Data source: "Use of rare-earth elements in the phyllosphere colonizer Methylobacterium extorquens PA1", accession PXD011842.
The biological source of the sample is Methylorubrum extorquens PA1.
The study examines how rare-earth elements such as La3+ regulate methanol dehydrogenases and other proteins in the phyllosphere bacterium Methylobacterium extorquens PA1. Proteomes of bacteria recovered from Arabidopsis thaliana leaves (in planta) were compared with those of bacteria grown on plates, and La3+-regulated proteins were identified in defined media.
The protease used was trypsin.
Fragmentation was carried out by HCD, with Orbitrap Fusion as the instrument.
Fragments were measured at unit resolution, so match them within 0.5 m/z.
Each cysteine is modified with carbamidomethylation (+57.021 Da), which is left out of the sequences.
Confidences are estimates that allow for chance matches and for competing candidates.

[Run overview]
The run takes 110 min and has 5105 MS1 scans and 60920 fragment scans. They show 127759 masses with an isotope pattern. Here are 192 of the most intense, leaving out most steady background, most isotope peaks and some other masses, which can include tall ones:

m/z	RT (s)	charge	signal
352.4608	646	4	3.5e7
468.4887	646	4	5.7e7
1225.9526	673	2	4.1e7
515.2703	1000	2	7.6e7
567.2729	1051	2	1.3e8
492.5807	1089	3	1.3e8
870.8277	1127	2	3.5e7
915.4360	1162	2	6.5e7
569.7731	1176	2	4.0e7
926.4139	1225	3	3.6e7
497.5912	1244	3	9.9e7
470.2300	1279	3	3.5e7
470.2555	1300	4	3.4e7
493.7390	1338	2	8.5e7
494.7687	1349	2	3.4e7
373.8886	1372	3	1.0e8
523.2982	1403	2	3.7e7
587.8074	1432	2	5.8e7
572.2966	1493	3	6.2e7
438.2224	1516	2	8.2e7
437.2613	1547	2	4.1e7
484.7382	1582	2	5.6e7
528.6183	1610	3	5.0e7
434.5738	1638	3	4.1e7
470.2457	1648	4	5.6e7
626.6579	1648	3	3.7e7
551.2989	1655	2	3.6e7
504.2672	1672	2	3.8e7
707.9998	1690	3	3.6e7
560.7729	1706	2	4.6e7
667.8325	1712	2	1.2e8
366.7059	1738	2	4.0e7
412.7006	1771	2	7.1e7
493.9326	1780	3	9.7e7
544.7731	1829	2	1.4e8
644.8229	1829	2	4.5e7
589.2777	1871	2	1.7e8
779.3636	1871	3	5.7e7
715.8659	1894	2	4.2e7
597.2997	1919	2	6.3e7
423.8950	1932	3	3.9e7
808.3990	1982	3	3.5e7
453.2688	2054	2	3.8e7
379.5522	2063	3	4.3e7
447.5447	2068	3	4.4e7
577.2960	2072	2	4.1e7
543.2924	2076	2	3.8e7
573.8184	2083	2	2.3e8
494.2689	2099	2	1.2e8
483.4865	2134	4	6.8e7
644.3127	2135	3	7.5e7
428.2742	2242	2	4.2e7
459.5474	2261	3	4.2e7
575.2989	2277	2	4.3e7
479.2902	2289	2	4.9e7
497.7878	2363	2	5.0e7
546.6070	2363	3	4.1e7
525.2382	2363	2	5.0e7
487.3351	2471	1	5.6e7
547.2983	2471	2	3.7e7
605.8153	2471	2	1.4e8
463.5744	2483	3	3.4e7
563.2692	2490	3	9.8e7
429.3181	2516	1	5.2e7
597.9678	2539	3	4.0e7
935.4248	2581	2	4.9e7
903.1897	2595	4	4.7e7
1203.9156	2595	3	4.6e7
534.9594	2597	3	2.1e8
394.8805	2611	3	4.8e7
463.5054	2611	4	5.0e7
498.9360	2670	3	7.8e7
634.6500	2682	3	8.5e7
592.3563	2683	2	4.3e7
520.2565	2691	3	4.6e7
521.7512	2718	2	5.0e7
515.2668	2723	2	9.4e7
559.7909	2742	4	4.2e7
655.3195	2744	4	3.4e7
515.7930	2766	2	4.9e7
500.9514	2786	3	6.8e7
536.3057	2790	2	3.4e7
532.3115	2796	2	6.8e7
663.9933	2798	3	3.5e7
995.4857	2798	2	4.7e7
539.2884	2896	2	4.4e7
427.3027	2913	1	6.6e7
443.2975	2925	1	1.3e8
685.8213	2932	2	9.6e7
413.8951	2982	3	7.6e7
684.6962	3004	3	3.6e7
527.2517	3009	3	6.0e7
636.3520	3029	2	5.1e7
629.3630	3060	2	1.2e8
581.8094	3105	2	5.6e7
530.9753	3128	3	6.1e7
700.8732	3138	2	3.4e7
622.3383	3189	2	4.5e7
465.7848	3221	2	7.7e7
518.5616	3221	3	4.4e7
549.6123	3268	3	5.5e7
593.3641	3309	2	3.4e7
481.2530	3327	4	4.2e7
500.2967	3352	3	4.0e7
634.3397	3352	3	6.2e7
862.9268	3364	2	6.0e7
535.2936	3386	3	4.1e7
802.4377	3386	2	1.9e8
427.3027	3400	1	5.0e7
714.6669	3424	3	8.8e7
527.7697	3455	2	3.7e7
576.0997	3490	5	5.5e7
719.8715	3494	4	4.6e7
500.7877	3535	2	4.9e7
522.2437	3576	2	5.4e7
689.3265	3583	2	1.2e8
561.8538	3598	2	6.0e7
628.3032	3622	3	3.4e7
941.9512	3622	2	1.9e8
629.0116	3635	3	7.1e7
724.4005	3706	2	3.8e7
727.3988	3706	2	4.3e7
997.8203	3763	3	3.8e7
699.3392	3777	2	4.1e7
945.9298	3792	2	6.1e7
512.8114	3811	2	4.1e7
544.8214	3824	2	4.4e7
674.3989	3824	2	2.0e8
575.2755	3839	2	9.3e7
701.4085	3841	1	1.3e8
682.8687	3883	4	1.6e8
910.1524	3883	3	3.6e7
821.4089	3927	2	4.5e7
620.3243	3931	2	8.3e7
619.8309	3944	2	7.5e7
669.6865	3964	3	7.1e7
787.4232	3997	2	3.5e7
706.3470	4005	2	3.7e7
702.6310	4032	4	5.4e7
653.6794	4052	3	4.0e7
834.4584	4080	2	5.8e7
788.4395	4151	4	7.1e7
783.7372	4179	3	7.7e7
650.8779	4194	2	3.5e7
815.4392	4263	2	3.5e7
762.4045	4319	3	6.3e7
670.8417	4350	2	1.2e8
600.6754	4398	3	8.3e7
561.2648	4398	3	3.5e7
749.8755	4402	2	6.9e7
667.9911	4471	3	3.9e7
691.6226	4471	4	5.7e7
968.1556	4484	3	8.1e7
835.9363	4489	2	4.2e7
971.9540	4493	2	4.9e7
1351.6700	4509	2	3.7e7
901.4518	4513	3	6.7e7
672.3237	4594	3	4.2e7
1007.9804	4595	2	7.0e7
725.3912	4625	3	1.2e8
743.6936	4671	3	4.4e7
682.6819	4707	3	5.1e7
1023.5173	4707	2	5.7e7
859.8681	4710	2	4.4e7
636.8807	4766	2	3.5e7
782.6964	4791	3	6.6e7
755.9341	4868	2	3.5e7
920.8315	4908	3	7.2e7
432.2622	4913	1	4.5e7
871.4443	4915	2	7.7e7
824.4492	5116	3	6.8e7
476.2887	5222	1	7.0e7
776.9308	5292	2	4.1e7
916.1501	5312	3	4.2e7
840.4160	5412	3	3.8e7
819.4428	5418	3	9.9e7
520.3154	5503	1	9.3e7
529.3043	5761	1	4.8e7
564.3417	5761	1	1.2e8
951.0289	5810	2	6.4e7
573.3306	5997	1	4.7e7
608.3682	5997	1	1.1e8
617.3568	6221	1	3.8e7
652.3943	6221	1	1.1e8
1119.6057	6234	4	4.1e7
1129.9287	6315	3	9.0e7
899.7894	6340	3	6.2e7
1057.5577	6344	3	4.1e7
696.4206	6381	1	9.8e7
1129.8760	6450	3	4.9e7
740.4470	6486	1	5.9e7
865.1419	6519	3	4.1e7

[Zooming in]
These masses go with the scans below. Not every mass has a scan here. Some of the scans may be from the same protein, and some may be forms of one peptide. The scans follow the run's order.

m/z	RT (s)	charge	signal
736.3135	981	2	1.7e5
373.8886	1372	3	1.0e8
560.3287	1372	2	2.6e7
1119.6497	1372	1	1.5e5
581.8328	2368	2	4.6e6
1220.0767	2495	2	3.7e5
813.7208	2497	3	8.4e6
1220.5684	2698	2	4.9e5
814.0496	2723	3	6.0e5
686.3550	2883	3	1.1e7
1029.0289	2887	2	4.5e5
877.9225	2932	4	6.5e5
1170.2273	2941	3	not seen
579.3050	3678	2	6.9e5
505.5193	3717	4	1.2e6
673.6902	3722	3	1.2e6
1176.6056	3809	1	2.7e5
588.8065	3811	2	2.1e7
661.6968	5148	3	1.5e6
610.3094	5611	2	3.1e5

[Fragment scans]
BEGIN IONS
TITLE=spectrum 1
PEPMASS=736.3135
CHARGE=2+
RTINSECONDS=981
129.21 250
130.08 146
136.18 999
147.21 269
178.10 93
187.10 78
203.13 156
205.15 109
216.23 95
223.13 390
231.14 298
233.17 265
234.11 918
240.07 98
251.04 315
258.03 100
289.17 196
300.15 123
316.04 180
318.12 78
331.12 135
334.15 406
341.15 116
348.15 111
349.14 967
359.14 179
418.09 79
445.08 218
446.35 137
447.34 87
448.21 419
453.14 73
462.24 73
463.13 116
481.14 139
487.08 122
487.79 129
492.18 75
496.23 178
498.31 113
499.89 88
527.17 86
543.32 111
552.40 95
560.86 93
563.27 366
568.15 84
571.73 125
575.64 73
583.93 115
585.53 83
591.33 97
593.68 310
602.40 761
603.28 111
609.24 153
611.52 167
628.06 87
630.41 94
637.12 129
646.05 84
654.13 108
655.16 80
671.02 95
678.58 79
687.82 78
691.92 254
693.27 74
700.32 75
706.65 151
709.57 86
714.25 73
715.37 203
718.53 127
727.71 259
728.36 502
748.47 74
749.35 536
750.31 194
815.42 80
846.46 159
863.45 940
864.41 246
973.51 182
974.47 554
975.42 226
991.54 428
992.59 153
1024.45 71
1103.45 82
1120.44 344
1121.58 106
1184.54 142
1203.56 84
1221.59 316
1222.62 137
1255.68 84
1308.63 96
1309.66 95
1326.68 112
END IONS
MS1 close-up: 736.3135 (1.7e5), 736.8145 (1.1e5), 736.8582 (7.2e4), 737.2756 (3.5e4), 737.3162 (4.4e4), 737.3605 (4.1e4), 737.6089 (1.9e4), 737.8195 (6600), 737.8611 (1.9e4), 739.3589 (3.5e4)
Candidate: YSTEQNGEDVN[Deamidated]SK (prob. 0.99)
Identified fragments:
147.21	y1
234.11	y2
349.14	y3
448.21	y4
563.27	y5
749.35	y7
863.45	y8
991.54	y9
496.23	y9++
1120.44	y10
560.86	y10++
1221.59	y11
1308.63	y12
251.04	b2
481.14	b4
609.24	b5
1024.45	b9
331.12	y3-H2O
1103.45	y10-NH3
233.17	b2-H2O
334.15	b3-H2O
463.13	b4-H2O
223.13	a2
453.14	a4
750.31	y7 isotope
864.41	y8 isotope
992.59	y9 isotope
1121.58	y10 isotope
1222.62	y11 isotope
1309.66	y12 isotope

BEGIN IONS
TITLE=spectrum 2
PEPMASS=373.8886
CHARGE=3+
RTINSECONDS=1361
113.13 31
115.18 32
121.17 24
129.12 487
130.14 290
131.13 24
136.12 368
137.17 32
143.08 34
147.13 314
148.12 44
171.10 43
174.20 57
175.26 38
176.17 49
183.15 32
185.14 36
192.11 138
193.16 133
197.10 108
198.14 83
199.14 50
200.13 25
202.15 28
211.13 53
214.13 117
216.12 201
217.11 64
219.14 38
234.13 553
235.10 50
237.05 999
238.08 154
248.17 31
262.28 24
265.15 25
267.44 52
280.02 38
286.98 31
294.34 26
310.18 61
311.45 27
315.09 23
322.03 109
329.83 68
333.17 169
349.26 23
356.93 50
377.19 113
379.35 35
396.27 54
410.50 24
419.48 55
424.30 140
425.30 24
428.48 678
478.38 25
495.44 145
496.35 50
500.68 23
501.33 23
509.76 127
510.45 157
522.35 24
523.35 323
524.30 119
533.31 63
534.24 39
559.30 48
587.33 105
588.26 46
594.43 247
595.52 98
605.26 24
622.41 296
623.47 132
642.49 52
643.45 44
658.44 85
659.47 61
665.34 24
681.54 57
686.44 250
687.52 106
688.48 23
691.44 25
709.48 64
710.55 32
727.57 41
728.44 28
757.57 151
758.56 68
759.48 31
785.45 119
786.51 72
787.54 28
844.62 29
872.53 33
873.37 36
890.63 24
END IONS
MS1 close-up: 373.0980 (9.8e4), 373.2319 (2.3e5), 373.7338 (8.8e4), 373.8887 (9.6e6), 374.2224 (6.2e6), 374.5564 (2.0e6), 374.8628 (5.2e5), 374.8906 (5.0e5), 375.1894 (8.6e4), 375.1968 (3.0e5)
Candidate: TYGRPLVVSK (prob. 0.99)
Identified fragments:
147.13	y1
234.13	y2
333.17	y3
642.49	y6
428.48	y8++
509.76	y9++
265.15	b2
129.12	y1-H2O
216.12	y2-H2O
237.05	a2
322.03	b3 or y6++
136.12	immonium Y

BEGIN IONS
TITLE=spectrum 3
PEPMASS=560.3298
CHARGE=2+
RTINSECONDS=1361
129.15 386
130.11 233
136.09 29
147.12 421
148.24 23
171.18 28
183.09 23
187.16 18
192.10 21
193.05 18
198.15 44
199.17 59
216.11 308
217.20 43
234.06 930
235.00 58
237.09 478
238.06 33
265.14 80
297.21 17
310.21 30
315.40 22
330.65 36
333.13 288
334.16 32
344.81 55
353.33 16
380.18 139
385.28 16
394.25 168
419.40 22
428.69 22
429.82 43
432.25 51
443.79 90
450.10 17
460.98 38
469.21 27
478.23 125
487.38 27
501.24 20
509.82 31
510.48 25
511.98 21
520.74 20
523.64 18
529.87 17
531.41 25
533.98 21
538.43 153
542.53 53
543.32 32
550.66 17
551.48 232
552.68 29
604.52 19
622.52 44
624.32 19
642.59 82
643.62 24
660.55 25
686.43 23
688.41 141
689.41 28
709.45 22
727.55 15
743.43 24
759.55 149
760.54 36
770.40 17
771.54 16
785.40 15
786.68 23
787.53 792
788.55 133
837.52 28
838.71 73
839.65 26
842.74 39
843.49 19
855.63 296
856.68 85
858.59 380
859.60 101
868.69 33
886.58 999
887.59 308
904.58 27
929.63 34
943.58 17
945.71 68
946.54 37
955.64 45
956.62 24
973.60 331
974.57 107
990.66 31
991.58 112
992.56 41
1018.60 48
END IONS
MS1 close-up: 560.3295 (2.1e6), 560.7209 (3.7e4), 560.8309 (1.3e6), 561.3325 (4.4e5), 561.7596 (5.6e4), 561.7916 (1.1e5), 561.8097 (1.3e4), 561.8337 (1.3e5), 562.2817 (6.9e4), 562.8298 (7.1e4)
Same neutral mass as scan 2, at another charge and at about the same time. The peaks in common include scan 2's b2, y1, y2, y3, y6 and y9++.
Candidate: TYGRPLVVSK (prob. 0.99)
Identified fragments:
147.12	y1
234.06	y2
333.13	y3
432.25	y4
642.59	y6
855.63	y8
1018.60	y9
509.82	y9++
265.14	b2
478.23	b4
688.41	b6
787.53	b7
394.25	b7++
886.58	b8
443.79	b8++
973.60	b9
129.15	y1-H2O
837.52	y8-H2O
955.64	b9-H2O
237.09	a2
551.48	p-H2O++
136.09	immonium Y
643.62	y6 isotope
689.41	b6 isotope
788.55	b7 isotope
856.68	y8 isotope
887.59	b8 isotope
974.57	b9 isotope

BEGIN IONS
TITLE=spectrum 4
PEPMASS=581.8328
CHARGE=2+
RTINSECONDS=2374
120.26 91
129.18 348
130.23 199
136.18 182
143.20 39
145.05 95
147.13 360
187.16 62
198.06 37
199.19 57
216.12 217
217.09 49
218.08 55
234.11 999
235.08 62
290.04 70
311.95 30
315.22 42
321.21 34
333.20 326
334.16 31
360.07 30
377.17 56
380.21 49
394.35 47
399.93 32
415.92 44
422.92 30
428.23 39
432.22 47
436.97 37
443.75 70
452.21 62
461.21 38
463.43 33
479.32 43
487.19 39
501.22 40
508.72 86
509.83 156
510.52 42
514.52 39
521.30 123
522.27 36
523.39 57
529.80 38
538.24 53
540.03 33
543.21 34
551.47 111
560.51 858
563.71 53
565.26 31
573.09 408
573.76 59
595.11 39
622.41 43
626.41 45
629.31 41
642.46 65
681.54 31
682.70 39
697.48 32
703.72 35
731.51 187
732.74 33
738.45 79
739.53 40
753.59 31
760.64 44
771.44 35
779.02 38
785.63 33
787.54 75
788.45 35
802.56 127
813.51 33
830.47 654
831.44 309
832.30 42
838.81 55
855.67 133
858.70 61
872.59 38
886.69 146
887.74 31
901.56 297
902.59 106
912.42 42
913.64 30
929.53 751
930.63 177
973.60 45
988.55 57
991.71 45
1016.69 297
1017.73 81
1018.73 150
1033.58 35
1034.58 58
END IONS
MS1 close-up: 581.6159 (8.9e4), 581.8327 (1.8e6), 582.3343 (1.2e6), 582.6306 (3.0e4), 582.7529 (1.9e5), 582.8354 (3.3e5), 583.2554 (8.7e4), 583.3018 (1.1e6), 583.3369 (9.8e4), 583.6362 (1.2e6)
Relative to scan 3, this peptide measures about 43.01 Da heavier. The peaks in common include that scan's y1, y2, y3, y4, y6, y8, y9 and y9++. Moved by the same mass: that scan's b4 to 521.30, b6 to 731.51, b7 to 830.47, b8 to 929.53, b9 to 1016.69.
Candidate: [Carbamyl]-TYGRPLVVSK (prob. 0.85)
Identified fragments:
147.13	y1
234.11	y2
333.20	y3
432.22	y4
642.46	y6
855.67	y8
1018.73	y9
509.83	y9++
145.05	b1
521.30	b4
731.51	b6
830.47	b7
929.53	b8
1016.69	b9
508.72	b9++
129.18	y1-H2O
216.12	y2-H2O
315.22	y3-H2O
290.04	b2-H2O
813.51	b7-NH3
901.56	a8
573.09	p-H2O++
136.18	immonium Y
522.27	b4 isotope
831.44	b7 isotope
930.63	b8 isotope
1017.73	b9 isotope

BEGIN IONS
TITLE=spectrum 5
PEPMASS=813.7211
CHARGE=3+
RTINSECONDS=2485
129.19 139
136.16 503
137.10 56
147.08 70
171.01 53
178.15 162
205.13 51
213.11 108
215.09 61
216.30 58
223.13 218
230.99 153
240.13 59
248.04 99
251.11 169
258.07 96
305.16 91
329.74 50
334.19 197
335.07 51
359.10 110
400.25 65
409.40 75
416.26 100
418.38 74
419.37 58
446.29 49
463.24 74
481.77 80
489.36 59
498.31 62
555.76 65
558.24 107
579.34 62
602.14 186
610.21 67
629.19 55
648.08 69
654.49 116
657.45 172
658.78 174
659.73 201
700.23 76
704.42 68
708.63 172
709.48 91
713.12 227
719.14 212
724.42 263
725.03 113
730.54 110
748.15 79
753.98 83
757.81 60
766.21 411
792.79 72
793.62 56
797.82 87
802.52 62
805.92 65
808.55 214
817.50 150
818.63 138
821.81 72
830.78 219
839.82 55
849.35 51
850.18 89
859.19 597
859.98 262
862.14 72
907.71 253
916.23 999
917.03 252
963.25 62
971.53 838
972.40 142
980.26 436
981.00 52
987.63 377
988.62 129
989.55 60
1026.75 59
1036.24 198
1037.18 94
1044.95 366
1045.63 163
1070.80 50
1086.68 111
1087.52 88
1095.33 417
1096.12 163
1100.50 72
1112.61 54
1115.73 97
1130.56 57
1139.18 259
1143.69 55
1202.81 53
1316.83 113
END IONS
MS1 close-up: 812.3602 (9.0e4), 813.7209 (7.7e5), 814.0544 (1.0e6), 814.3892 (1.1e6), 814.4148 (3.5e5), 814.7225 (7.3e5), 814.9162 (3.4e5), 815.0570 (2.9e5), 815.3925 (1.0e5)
Relative to scan 1, the neutral mass is about 967.53 Da heavier. Shared peaks include scan 1's b2 and y1. Moved by the same mass, divided by the ion's charge: that scan's y3 to 1316.83 (y13 here), y9++ to 980.26 (y19++ here), y10++ to 1044.95 (y20++ here).
Candidate: YSTEQNGEDVNSKGICPAALGTK (prob. 0.99)
Identified fragments:
147.08	y1
248.04	y2
305.16	y3
418.38	y4
489.36	y5
657.45	y7
817.50	y8
409.40	y8++
987.63	y10
1115.73	y11
558.24	y11++
1202.81	y12
602.14	y12++
1316.83	y13
658.78	y13++
708.63	y14++
766.21	y15++
830.78	y16++
859.19	y17++
916.23	y18++
980.26	y19++
1044.95	y20++
1095.33	y21++
730.54	y21+++
251.11	b2
129.19	y1-H2O
334.19	b3-H2O
463.24	b4-H2O
223.13	a2
136.16	immonium Y
988.62	y10 isotope

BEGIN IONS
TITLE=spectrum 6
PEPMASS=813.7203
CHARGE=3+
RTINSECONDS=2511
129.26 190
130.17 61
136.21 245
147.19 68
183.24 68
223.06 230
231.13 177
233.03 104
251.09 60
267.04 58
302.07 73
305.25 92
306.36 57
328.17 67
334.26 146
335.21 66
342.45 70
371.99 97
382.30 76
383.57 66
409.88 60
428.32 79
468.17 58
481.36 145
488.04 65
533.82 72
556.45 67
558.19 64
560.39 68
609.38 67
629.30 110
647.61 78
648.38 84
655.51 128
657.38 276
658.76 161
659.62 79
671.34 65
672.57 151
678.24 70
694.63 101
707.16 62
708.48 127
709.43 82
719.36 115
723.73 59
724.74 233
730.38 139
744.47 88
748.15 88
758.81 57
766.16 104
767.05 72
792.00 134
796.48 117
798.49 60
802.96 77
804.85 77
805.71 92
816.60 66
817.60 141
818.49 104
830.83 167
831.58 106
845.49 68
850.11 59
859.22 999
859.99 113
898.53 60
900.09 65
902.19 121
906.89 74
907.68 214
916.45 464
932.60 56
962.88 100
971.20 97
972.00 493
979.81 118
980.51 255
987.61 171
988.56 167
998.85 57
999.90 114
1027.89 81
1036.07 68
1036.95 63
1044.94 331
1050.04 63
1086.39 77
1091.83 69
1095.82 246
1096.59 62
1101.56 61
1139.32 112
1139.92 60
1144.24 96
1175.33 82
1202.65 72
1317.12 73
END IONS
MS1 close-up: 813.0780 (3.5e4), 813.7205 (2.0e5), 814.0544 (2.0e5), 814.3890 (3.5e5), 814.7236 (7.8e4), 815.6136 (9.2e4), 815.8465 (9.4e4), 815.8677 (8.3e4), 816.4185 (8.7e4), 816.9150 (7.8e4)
The same precursor as scan 5 and at about the same time. The peaks in common include scan 5's y12, y13++, y14++, y15++, y16++, y17++, y18++ and y20++.
Candidate: YSTEQNGEDVNSKGICPAALGTK (prob. 0.99)
Identified fragments:
147.19	y1
305.25	y3
560.39	y6
657.38	y7
817.60	y8
987.61	y10
1202.65	y12
658.76	y13++
708.48	y14++
766.16	y15++
830.83	y16++
859.22	y17++
916.45	y18++
1044.94	y20++
251.09	b2
481.36	b4
609.38	b5
129.26	y1-H2O
971.20	y19-H2O++
334.26	b3-H2O
223.06	a2
136.21	immonium Y

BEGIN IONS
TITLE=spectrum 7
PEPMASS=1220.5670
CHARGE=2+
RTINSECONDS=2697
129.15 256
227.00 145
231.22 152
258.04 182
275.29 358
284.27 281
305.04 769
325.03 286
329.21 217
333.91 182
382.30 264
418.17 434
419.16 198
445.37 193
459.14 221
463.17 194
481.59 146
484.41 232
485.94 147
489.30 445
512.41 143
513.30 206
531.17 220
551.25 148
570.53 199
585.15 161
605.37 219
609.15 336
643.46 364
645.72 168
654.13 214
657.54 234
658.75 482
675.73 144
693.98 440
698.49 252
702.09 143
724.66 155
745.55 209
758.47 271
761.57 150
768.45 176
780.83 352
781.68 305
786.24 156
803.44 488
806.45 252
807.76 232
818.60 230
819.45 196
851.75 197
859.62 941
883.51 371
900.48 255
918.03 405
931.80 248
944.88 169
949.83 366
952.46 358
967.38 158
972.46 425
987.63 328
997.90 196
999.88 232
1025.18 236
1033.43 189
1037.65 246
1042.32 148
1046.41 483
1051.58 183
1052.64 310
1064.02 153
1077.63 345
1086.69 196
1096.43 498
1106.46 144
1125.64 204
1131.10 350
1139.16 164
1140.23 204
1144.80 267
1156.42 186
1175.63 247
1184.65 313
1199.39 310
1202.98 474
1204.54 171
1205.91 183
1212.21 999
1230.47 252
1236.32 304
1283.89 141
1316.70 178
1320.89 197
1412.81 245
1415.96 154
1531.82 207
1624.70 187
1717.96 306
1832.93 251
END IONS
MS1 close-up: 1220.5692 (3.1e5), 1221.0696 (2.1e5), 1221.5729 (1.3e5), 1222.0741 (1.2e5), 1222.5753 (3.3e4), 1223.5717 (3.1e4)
Against scan 5, the neutral mass is about 0.98 Da heavier. Recurring here: scan 5's y3, y4, y5, y7, y10, y13 and y13++.
Candidate: YSTEQN[Deamidated]GEDVNSKGICPAALGTK (prob. 0.75)
Identified fragments:
305.04	y3
418.17	y4
489.30	y5
657.54	y7
987.63	y10
1316.70	y13
658.75	y13++
1139.16	y22++
609.15	b5
1025.18	b9
129.15	y1-H2O
333.91	b3-H2O
463.17	b4-H2O
1106.46	b10-H2O

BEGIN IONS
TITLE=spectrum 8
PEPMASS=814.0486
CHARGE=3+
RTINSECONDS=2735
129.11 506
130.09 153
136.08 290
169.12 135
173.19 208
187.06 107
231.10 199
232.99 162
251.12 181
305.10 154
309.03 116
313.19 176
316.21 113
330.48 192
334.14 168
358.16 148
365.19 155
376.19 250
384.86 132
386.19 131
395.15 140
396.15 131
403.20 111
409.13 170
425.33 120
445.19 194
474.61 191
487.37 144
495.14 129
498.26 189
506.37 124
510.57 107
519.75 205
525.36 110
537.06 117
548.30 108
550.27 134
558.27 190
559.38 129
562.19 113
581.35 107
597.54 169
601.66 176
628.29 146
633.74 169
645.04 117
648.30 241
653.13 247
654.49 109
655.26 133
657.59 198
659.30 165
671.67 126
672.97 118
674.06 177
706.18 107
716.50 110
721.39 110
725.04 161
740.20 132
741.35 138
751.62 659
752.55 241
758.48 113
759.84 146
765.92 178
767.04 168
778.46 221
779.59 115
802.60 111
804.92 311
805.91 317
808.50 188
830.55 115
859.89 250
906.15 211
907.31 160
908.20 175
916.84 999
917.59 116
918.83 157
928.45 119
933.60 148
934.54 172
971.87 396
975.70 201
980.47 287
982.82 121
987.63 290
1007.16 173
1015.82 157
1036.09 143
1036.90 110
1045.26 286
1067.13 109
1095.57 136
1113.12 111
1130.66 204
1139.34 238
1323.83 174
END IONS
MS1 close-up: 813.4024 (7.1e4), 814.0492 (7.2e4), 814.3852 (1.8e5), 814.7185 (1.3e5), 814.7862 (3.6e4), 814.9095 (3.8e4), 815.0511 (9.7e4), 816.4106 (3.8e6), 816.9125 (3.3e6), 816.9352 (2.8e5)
Compared with scan 5, this peptide measures about 0.98 Da heavier. Recurring here: scan 5's y7, y10, y11++, y15++, y16++, y19++, y20++ and y21++.
Candidate: YSTEQN[Deamidated]GEDVNSKGICPAALGTK (prob. 0.55); alternatively YSTEQNGEDVN[Deamidated]SKGICPAALGTK (prob. 0.40)
Identified fragments for the first candidate:
305.10	y3
657.59	y7
987.63	y10
558.27	y11++
765.92	y15++
830.55	y16++
916.84	y18++
980.47	y19++
1045.26	y20++
1095.57	y21++
251.12	b2
129.11	y1-H2O
334.14	b3-H2O
971.87	y19-H2O++ or y19-NH3++
136.08	immonium Y

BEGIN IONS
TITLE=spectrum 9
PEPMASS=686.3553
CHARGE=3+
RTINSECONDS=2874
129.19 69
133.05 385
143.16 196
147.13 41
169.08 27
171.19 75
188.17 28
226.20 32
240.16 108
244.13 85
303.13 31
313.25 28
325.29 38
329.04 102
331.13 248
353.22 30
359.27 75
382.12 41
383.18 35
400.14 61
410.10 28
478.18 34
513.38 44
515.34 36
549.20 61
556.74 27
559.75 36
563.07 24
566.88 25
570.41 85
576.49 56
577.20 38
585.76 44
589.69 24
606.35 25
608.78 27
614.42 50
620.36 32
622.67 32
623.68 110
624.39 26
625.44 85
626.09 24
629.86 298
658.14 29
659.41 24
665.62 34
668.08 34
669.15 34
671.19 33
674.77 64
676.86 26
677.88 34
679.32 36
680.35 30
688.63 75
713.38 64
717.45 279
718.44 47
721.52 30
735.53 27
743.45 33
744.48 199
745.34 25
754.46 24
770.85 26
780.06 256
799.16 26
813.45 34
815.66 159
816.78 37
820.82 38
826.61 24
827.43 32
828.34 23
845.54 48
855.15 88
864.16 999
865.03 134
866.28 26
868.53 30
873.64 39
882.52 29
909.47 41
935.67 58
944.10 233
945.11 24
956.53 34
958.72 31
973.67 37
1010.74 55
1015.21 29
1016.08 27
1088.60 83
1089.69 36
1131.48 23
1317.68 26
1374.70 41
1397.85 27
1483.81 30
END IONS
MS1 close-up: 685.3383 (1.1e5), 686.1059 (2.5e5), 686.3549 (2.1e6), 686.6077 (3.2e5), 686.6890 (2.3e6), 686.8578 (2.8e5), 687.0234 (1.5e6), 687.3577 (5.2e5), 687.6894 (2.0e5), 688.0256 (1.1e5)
Candidate: GICPAALGTKDQQPAAFSPK (prob. 0.99)
Identified fragments:
147.13	y1
244.13	y2
620.36	y6
717.45	y7
845.54	y8
973.67	y9
1088.60	y10
1317.68	y12
659.41	y12++
1374.70	y13
744.48	y14++
780.06	y15++
815.66	y16++
944.10	y18++
629.86	y18+++
171.19	b2
570.41	b6
129.19	y1-H2O
143.16	a2
303.13	a3
331.13	b3 or y3
855.15	b17-H2O++ or y17-H2O++
864.16	y17++ or b17++
718.44	y7 isotope
1089.69	y10 isotope

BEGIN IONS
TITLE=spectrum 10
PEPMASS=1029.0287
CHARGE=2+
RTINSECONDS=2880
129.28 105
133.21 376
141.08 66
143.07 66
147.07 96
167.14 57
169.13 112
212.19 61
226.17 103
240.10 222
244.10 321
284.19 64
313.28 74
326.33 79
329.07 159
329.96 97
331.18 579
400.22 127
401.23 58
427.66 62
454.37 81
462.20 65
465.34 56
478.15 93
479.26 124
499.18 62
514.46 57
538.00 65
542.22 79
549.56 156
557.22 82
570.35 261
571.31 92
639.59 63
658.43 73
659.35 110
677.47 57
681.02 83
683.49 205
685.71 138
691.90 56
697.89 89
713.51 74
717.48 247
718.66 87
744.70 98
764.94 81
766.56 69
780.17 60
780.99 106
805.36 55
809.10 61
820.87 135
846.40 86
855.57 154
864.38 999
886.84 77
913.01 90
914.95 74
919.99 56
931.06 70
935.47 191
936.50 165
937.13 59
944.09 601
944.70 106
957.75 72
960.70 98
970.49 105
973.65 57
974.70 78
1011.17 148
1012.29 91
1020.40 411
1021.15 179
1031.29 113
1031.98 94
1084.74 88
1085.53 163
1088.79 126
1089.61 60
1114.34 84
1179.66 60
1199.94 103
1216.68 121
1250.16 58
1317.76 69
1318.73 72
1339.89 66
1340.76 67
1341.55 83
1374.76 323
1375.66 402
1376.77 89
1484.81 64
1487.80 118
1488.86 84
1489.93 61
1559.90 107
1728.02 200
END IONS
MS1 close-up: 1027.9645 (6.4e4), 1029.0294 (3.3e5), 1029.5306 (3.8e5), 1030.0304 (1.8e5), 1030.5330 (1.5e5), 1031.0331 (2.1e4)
The same neutral mass as scan 9, at another charge and at about the same time. The peaks in common include scan 9's y9, y10, y12, y12++, y13, y14++, y15++ and y18++.
Candidate: GICPAALGTKDQQPAAFSPK (prob. 0.99)
Identified fragments:
147.07	y1
244.10	y2
478.15	y4
549.56	y5
717.48	y7
973.65	y9
1088.79	y10
1216.68	y11
1317.76	y12
659.35	y12++
1374.76	y13
1487.80	y14
744.70	y14++
780.17	y15++
944.09	y18++
499.18	b5
570.35	b6
683.49	b7
1084.74	b11
1340.76	b13
129.28	y1-H2O
226.17	y2-H2O
143.07	a2
400.22	a4
542.22	a6
331.18	y3 or b3
864.38	y17++ or b17++
1020.40	p-H2O++
571.31	b6 isotope
718.66	y7 isotope
1089.61	y10 isotope
1488.86	y14 isotope

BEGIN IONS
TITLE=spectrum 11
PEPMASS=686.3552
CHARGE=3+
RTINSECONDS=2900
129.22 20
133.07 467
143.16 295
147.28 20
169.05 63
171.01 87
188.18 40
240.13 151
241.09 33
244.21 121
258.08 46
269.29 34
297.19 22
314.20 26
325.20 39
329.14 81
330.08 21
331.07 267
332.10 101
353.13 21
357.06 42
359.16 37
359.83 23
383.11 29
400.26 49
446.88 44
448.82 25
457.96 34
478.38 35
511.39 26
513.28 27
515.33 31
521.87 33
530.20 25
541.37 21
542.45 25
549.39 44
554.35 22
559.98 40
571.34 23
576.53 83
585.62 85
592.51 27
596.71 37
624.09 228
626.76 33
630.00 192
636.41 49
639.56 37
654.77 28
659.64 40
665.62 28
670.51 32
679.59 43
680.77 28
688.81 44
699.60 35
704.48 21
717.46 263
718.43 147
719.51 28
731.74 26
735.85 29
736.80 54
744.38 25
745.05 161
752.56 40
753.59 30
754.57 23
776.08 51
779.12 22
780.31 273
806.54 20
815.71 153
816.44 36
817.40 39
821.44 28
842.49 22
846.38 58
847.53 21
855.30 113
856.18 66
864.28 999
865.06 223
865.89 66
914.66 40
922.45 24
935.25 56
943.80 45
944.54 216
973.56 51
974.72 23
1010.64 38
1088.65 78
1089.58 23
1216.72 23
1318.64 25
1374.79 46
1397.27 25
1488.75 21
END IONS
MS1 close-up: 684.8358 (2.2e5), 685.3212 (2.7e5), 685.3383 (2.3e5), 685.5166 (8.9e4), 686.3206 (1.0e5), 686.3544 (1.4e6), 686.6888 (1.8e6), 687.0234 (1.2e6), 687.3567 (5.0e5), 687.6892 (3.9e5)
The same precursor as scan 9 and at about the same time. Recurring here: that scan's y7, y9, y10, y13, y14++, y15++, y16++ and y18+++.
Candidate: GICPAALGTKDQQPAAFSPK (prob. 0.99)
Identified fragments:
244.21	y2
478.38	y4
549.39	y5
717.46	y7
973.56	y9
1088.65	y10
1216.72	y11
1374.79	y13
744.38	y14++
780.31	y15++
815.71	y16++
576.53	y17+++
630.00	y18+++
171.01	b2
143.16	a2
331.07	b3 or y3
864.28	y17++ or b17++
718.43	y7 isotope
974.72	y9 isotope
1089.58	y10 isotope

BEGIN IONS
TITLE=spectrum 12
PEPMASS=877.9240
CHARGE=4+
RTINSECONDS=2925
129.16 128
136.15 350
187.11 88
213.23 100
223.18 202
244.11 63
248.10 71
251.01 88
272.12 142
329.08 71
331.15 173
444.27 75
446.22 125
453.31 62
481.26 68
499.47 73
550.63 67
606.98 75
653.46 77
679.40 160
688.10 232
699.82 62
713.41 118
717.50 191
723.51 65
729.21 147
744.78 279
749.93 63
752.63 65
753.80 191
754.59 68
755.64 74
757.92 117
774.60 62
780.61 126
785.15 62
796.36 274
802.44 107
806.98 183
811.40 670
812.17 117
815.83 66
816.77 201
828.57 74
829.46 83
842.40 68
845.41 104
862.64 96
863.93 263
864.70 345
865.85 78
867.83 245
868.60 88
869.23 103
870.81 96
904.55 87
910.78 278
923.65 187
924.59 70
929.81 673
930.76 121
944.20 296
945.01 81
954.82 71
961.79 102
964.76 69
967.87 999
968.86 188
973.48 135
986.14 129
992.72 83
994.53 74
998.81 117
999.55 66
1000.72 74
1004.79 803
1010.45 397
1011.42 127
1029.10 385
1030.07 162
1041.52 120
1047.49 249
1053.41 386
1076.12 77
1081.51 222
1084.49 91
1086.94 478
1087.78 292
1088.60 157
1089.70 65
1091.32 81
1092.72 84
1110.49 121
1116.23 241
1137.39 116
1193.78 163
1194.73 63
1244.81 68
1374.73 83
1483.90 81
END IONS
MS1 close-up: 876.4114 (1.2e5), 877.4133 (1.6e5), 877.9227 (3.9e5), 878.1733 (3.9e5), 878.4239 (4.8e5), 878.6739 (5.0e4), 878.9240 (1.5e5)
Compared with scan 5, this peptide measures about 1069.53 Da heavier. Shared peaks include that scan's b2. Shifted by that mass, divided by the ion's charge: scan 5's y3 to 1374.73 (y13 here), y8++ to 944.20 (y18++ here), y13++ to 1193.78 (y23++ here), y21+++ to 1086.94 (y31+++ here).
Candidate: YSTEQNGEDVNSKGICPAALGTKDQQPAAFSPK (prob. 0.99)
Identified fragments:
244.11	y2
331.15	y3
717.50	y7
845.41	y8
973.48	y9
1374.73	y13
688.10	y13++
815.83	y16++
863.93	y17++
944.20	y18++
1000.72	y19++
1029.10	y20++
729.21	y21+++
1193.78	y23++
796.36	y23+++
829.46	y24+++
867.83	y25+++
910.78	y26+++
929.81	y27+++
967.87	y28+++
1010.45	y29+++
1053.41	y30+++
1086.94	y31+++
251.01	b2
481.26	b4
129.16	y1-H2O
828.57	y8-NH3
223.18	a2
136.15	immonium Y

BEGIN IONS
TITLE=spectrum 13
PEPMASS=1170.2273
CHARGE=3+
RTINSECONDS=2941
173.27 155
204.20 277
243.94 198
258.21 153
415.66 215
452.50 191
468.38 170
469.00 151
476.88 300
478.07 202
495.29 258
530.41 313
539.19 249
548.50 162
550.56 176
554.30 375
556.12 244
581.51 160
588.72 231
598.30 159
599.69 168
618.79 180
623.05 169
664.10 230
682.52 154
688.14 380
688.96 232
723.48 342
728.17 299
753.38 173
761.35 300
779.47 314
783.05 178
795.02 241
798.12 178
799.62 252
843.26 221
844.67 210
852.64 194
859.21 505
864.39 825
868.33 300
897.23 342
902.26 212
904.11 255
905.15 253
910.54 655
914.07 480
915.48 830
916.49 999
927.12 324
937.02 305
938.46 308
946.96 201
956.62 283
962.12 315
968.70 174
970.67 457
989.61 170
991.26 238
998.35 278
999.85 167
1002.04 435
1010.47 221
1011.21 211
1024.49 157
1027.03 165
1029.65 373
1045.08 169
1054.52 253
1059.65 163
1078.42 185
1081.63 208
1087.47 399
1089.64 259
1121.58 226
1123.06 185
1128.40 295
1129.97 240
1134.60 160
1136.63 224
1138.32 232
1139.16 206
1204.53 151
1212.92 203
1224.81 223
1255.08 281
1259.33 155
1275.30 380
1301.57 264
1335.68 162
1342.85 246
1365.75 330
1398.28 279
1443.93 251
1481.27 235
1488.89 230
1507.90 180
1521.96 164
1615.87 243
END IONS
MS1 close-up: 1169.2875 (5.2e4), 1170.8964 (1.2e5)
The same neutral mass as scan 12, in a different charge state and at about the same time. Recurring here: scan 12's y13++, y17++, y26+++ and y29+++.
Candidate: YSTEQNGEDVNSKGICPAALGTKDQQPAAFSPK (prob. 0.85)
Identified fragments:
688.14	y13++
864.39	y17++
1136.63	y22++
910.54	y26+++
1010.47	y29+++
723.48	b6
1024.49	b9

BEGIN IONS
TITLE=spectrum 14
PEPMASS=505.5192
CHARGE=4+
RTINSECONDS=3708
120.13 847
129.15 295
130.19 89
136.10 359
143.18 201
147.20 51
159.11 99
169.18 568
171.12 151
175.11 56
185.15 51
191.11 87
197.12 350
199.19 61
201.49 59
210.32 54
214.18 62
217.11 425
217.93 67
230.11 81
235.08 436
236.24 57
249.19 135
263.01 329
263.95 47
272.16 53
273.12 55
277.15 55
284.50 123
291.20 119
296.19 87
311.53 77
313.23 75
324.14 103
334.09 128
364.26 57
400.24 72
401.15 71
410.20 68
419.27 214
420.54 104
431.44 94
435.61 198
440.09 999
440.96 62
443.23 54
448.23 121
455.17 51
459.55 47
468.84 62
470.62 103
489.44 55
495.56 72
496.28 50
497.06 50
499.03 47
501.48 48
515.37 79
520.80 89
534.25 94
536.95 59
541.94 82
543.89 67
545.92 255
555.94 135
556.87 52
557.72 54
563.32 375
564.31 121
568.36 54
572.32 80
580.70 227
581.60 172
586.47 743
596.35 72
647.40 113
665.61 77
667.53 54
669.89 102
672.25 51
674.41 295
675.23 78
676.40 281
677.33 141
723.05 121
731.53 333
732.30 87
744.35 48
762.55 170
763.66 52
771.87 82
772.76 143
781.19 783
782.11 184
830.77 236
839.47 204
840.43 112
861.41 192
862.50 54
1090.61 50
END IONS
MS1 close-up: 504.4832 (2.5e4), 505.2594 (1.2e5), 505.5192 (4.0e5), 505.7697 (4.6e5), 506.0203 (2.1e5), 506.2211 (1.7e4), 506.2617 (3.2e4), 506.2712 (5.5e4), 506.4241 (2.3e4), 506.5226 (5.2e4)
Candidate: FDPVVNWATKVDLDKGSK (prob. 0.99)
Identified fragments:
147.20	y1
291.20	y3
419.27	y4
534.25	y5
647.40	y6
324.14	y6++
762.55	y7
861.41	y8
431.44	y8++
1090.61	y10
545.92	y10++
674.41	y12++
731.53	y13++
781.19	y14++
830.77	y15++
586.47	y16+++
263.01	b2
672.25	b6
129.15	y1-H2O
217.11	y2-NH3
273.12	y3-H2O
744.35	y7-H2O
235.08	a2
120.13	immonium F
159.11	immonium W
763.66	y7 isotope
862.50	y8 isotope

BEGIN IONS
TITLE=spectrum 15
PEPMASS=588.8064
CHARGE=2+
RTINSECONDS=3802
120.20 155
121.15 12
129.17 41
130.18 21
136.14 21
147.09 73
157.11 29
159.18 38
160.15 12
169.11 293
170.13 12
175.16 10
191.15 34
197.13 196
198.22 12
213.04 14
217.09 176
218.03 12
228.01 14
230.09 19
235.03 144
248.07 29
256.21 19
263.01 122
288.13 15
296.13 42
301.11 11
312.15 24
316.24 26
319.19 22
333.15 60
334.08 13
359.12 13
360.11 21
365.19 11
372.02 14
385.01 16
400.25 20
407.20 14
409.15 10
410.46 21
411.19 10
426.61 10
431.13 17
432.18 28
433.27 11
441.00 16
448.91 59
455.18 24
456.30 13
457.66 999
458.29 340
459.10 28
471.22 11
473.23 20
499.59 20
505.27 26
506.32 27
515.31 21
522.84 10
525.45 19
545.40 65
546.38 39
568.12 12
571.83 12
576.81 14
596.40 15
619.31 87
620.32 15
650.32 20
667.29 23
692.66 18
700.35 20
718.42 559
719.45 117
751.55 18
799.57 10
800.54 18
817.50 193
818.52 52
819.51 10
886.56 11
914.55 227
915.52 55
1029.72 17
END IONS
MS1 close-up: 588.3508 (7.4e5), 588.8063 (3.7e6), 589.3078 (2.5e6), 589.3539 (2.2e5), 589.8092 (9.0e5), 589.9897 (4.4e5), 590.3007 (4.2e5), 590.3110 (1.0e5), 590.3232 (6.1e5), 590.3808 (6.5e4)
Compared with scan 14, this peptide measures about 842.45 Da lighter. Shared peaks include scan 14's b2 and y1. Shifted by that mass: scan 14's y10 to 248.07 (y2 here).
Candidate: FDPVVNWATK (prob. 0.99)
Identified fragments:
147.09	y1
248.07	y2
319.19	y3
505.27	y4
619.31	y5
718.42	y6
817.50	y7
914.55	y8
457.66	y8++
515.31	y9++
263.01	b2
360.11	b3
129.17	y1-H2O
700.35	y6-H2O
506.32	y9-H2O++
235.03	a2
159.18	immonium W
620.32	y5 isotope
719.45	y6 isotope
818.52	y7 isotope
915.52	y8 isotope

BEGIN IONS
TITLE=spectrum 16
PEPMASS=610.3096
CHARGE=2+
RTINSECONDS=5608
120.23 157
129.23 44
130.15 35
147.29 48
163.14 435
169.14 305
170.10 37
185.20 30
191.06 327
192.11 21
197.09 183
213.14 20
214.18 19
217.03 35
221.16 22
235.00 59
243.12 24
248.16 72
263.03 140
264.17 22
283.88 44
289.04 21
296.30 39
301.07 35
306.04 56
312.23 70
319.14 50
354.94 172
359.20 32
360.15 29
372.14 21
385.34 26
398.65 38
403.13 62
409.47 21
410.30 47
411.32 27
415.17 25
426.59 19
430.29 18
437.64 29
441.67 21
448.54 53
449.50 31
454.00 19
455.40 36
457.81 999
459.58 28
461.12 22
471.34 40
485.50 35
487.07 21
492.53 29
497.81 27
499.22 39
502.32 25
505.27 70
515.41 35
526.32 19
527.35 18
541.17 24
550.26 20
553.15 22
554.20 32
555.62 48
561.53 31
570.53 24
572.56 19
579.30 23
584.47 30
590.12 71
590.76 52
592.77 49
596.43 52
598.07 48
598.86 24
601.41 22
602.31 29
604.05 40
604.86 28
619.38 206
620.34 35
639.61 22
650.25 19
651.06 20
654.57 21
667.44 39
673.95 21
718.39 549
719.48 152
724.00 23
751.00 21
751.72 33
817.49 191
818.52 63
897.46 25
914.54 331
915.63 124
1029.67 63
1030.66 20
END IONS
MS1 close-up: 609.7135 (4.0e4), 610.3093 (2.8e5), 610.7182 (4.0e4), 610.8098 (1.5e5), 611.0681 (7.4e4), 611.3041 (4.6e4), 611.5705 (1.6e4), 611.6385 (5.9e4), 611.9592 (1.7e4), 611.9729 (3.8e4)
Compared with scan 15, the neutral mass is about 43.01 Da heavier. The peaks in common include that scan's y2, y3, y4, y5, y6, y7, y8 and y8++. Moved by the same mass: that scan's b2 to 306.04, b3 to 403.13.
Candidate: [Carbamyl]-FDPVVNWATK (prob. 0.85)
Identified fragments:
248.16	y2
319.14	y3
505.27	y4
619.38	y5
718.39	y6
817.49	y7
914.54	y8
457.81	y8++
191.06	b1
306.04	b2
403.13	b3
502.32	b4
897.46	y8-NH3
163.14	a1
120.23	immonium F
620.34	y5 isotope
719.48	y6 isotope
818.52	y7 isotope
915.63	y8 isotope

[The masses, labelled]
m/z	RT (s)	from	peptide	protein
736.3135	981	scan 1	YSTEQNGEDVN[Deamidated]SK	Putative PQQ-linked dehydrogenase (A0A2N9ATZ4)
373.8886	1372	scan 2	TYGRPLVVSK	Putative PQQ-linked dehydrogenase (A0A2N9ATZ4)
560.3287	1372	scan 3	TYGRPLVVSK	Putative PQQ-linked dehydrogenase (A0A2N9ATZ4)
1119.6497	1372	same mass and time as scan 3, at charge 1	TYGRPLVVSK	Putative PQQ-linked dehydrogenase (A0A2N9ATZ4)
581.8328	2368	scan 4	[Carbamyl]-TYGRPLVVSK	Putative PQQ-linked dehydrogenase (A0A2N9ATZ4)
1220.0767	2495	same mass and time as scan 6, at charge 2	YSTEQNGEDVNSKGICPAALGTK	Putative PQQ-linked dehydrogenase (A0A2N9ATZ4)
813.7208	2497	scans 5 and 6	YSTEQNGEDVNSKGICPAALGTK	Putative PQQ-linked dehydrogenase (A0A2N9ATZ4)
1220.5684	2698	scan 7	YSTEQN[Deamidated]GEDVNSKGICPAALGTK (uncertain)	Putative PQQ-linked dehydrogenase (A0A2N9ATZ4), if the peptide is right
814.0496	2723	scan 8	YSTEQN[Deamidated]GEDVNSKGICPAALGTK (site uncertain)	Putative PQQ-linked dehydrogenase (A0A2N9ATZ4)
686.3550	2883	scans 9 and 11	GICPAALGTKDQQPAAFSPK	Putative PQQ-linked dehydrogenase (A0A2N9ATZ4)
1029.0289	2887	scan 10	GICPAALGTKDQQPAAFSPK	Putative PQQ-linked dehydrogenase (A0A2N9ATZ4)
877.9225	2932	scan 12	YSTEQNGEDVNSKGICPAALGTKDQQPAAFSPK	Putative PQQ-linked dehydrogenase (A0A2N9ATZ4)
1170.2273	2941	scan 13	YSTEQNGEDVNSKGICPAALGTKDQQPAAFSPK	Putative PQQ-linked dehydrogenase (A0A2N9ATZ4)
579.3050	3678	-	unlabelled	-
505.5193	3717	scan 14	FDPVVNWATKVDLDKGSK	Putative PQQ-linked dehydrogenase (A0A2N9ATZ4)
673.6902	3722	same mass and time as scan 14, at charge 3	FDPVVNWATKVDLDKGSK	Putative PQQ-linked dehydrogenase (A0A2N9ATZ4)
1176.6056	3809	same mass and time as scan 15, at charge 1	FDPVVNWATK	Putative PQQ-linked dehydrogenase (A0A2N9ATZ4)
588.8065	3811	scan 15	FDPVVNWATK	Putative PQQ-linked dehydrogenase (A0A2N9ATZ4)
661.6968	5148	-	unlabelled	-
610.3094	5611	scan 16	[Carbamyl]-FDPVVNWATK	Putative PQQ-linked dehydrogenase (A0A2N9ATZ4)

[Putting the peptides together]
- Scans 1, 2, 3, 4, 5, 6, 8, 9, 10, 11, 12, 13, 14, 15 and 16: 7 peptides of Putative PQQ-linked dehydrogenase (TK0001_4166, A0A2N9ATZ4, Methylorubrum extorquens). These scans cover residues 370-430 of its 606 residues. Scan 7 may belong here too.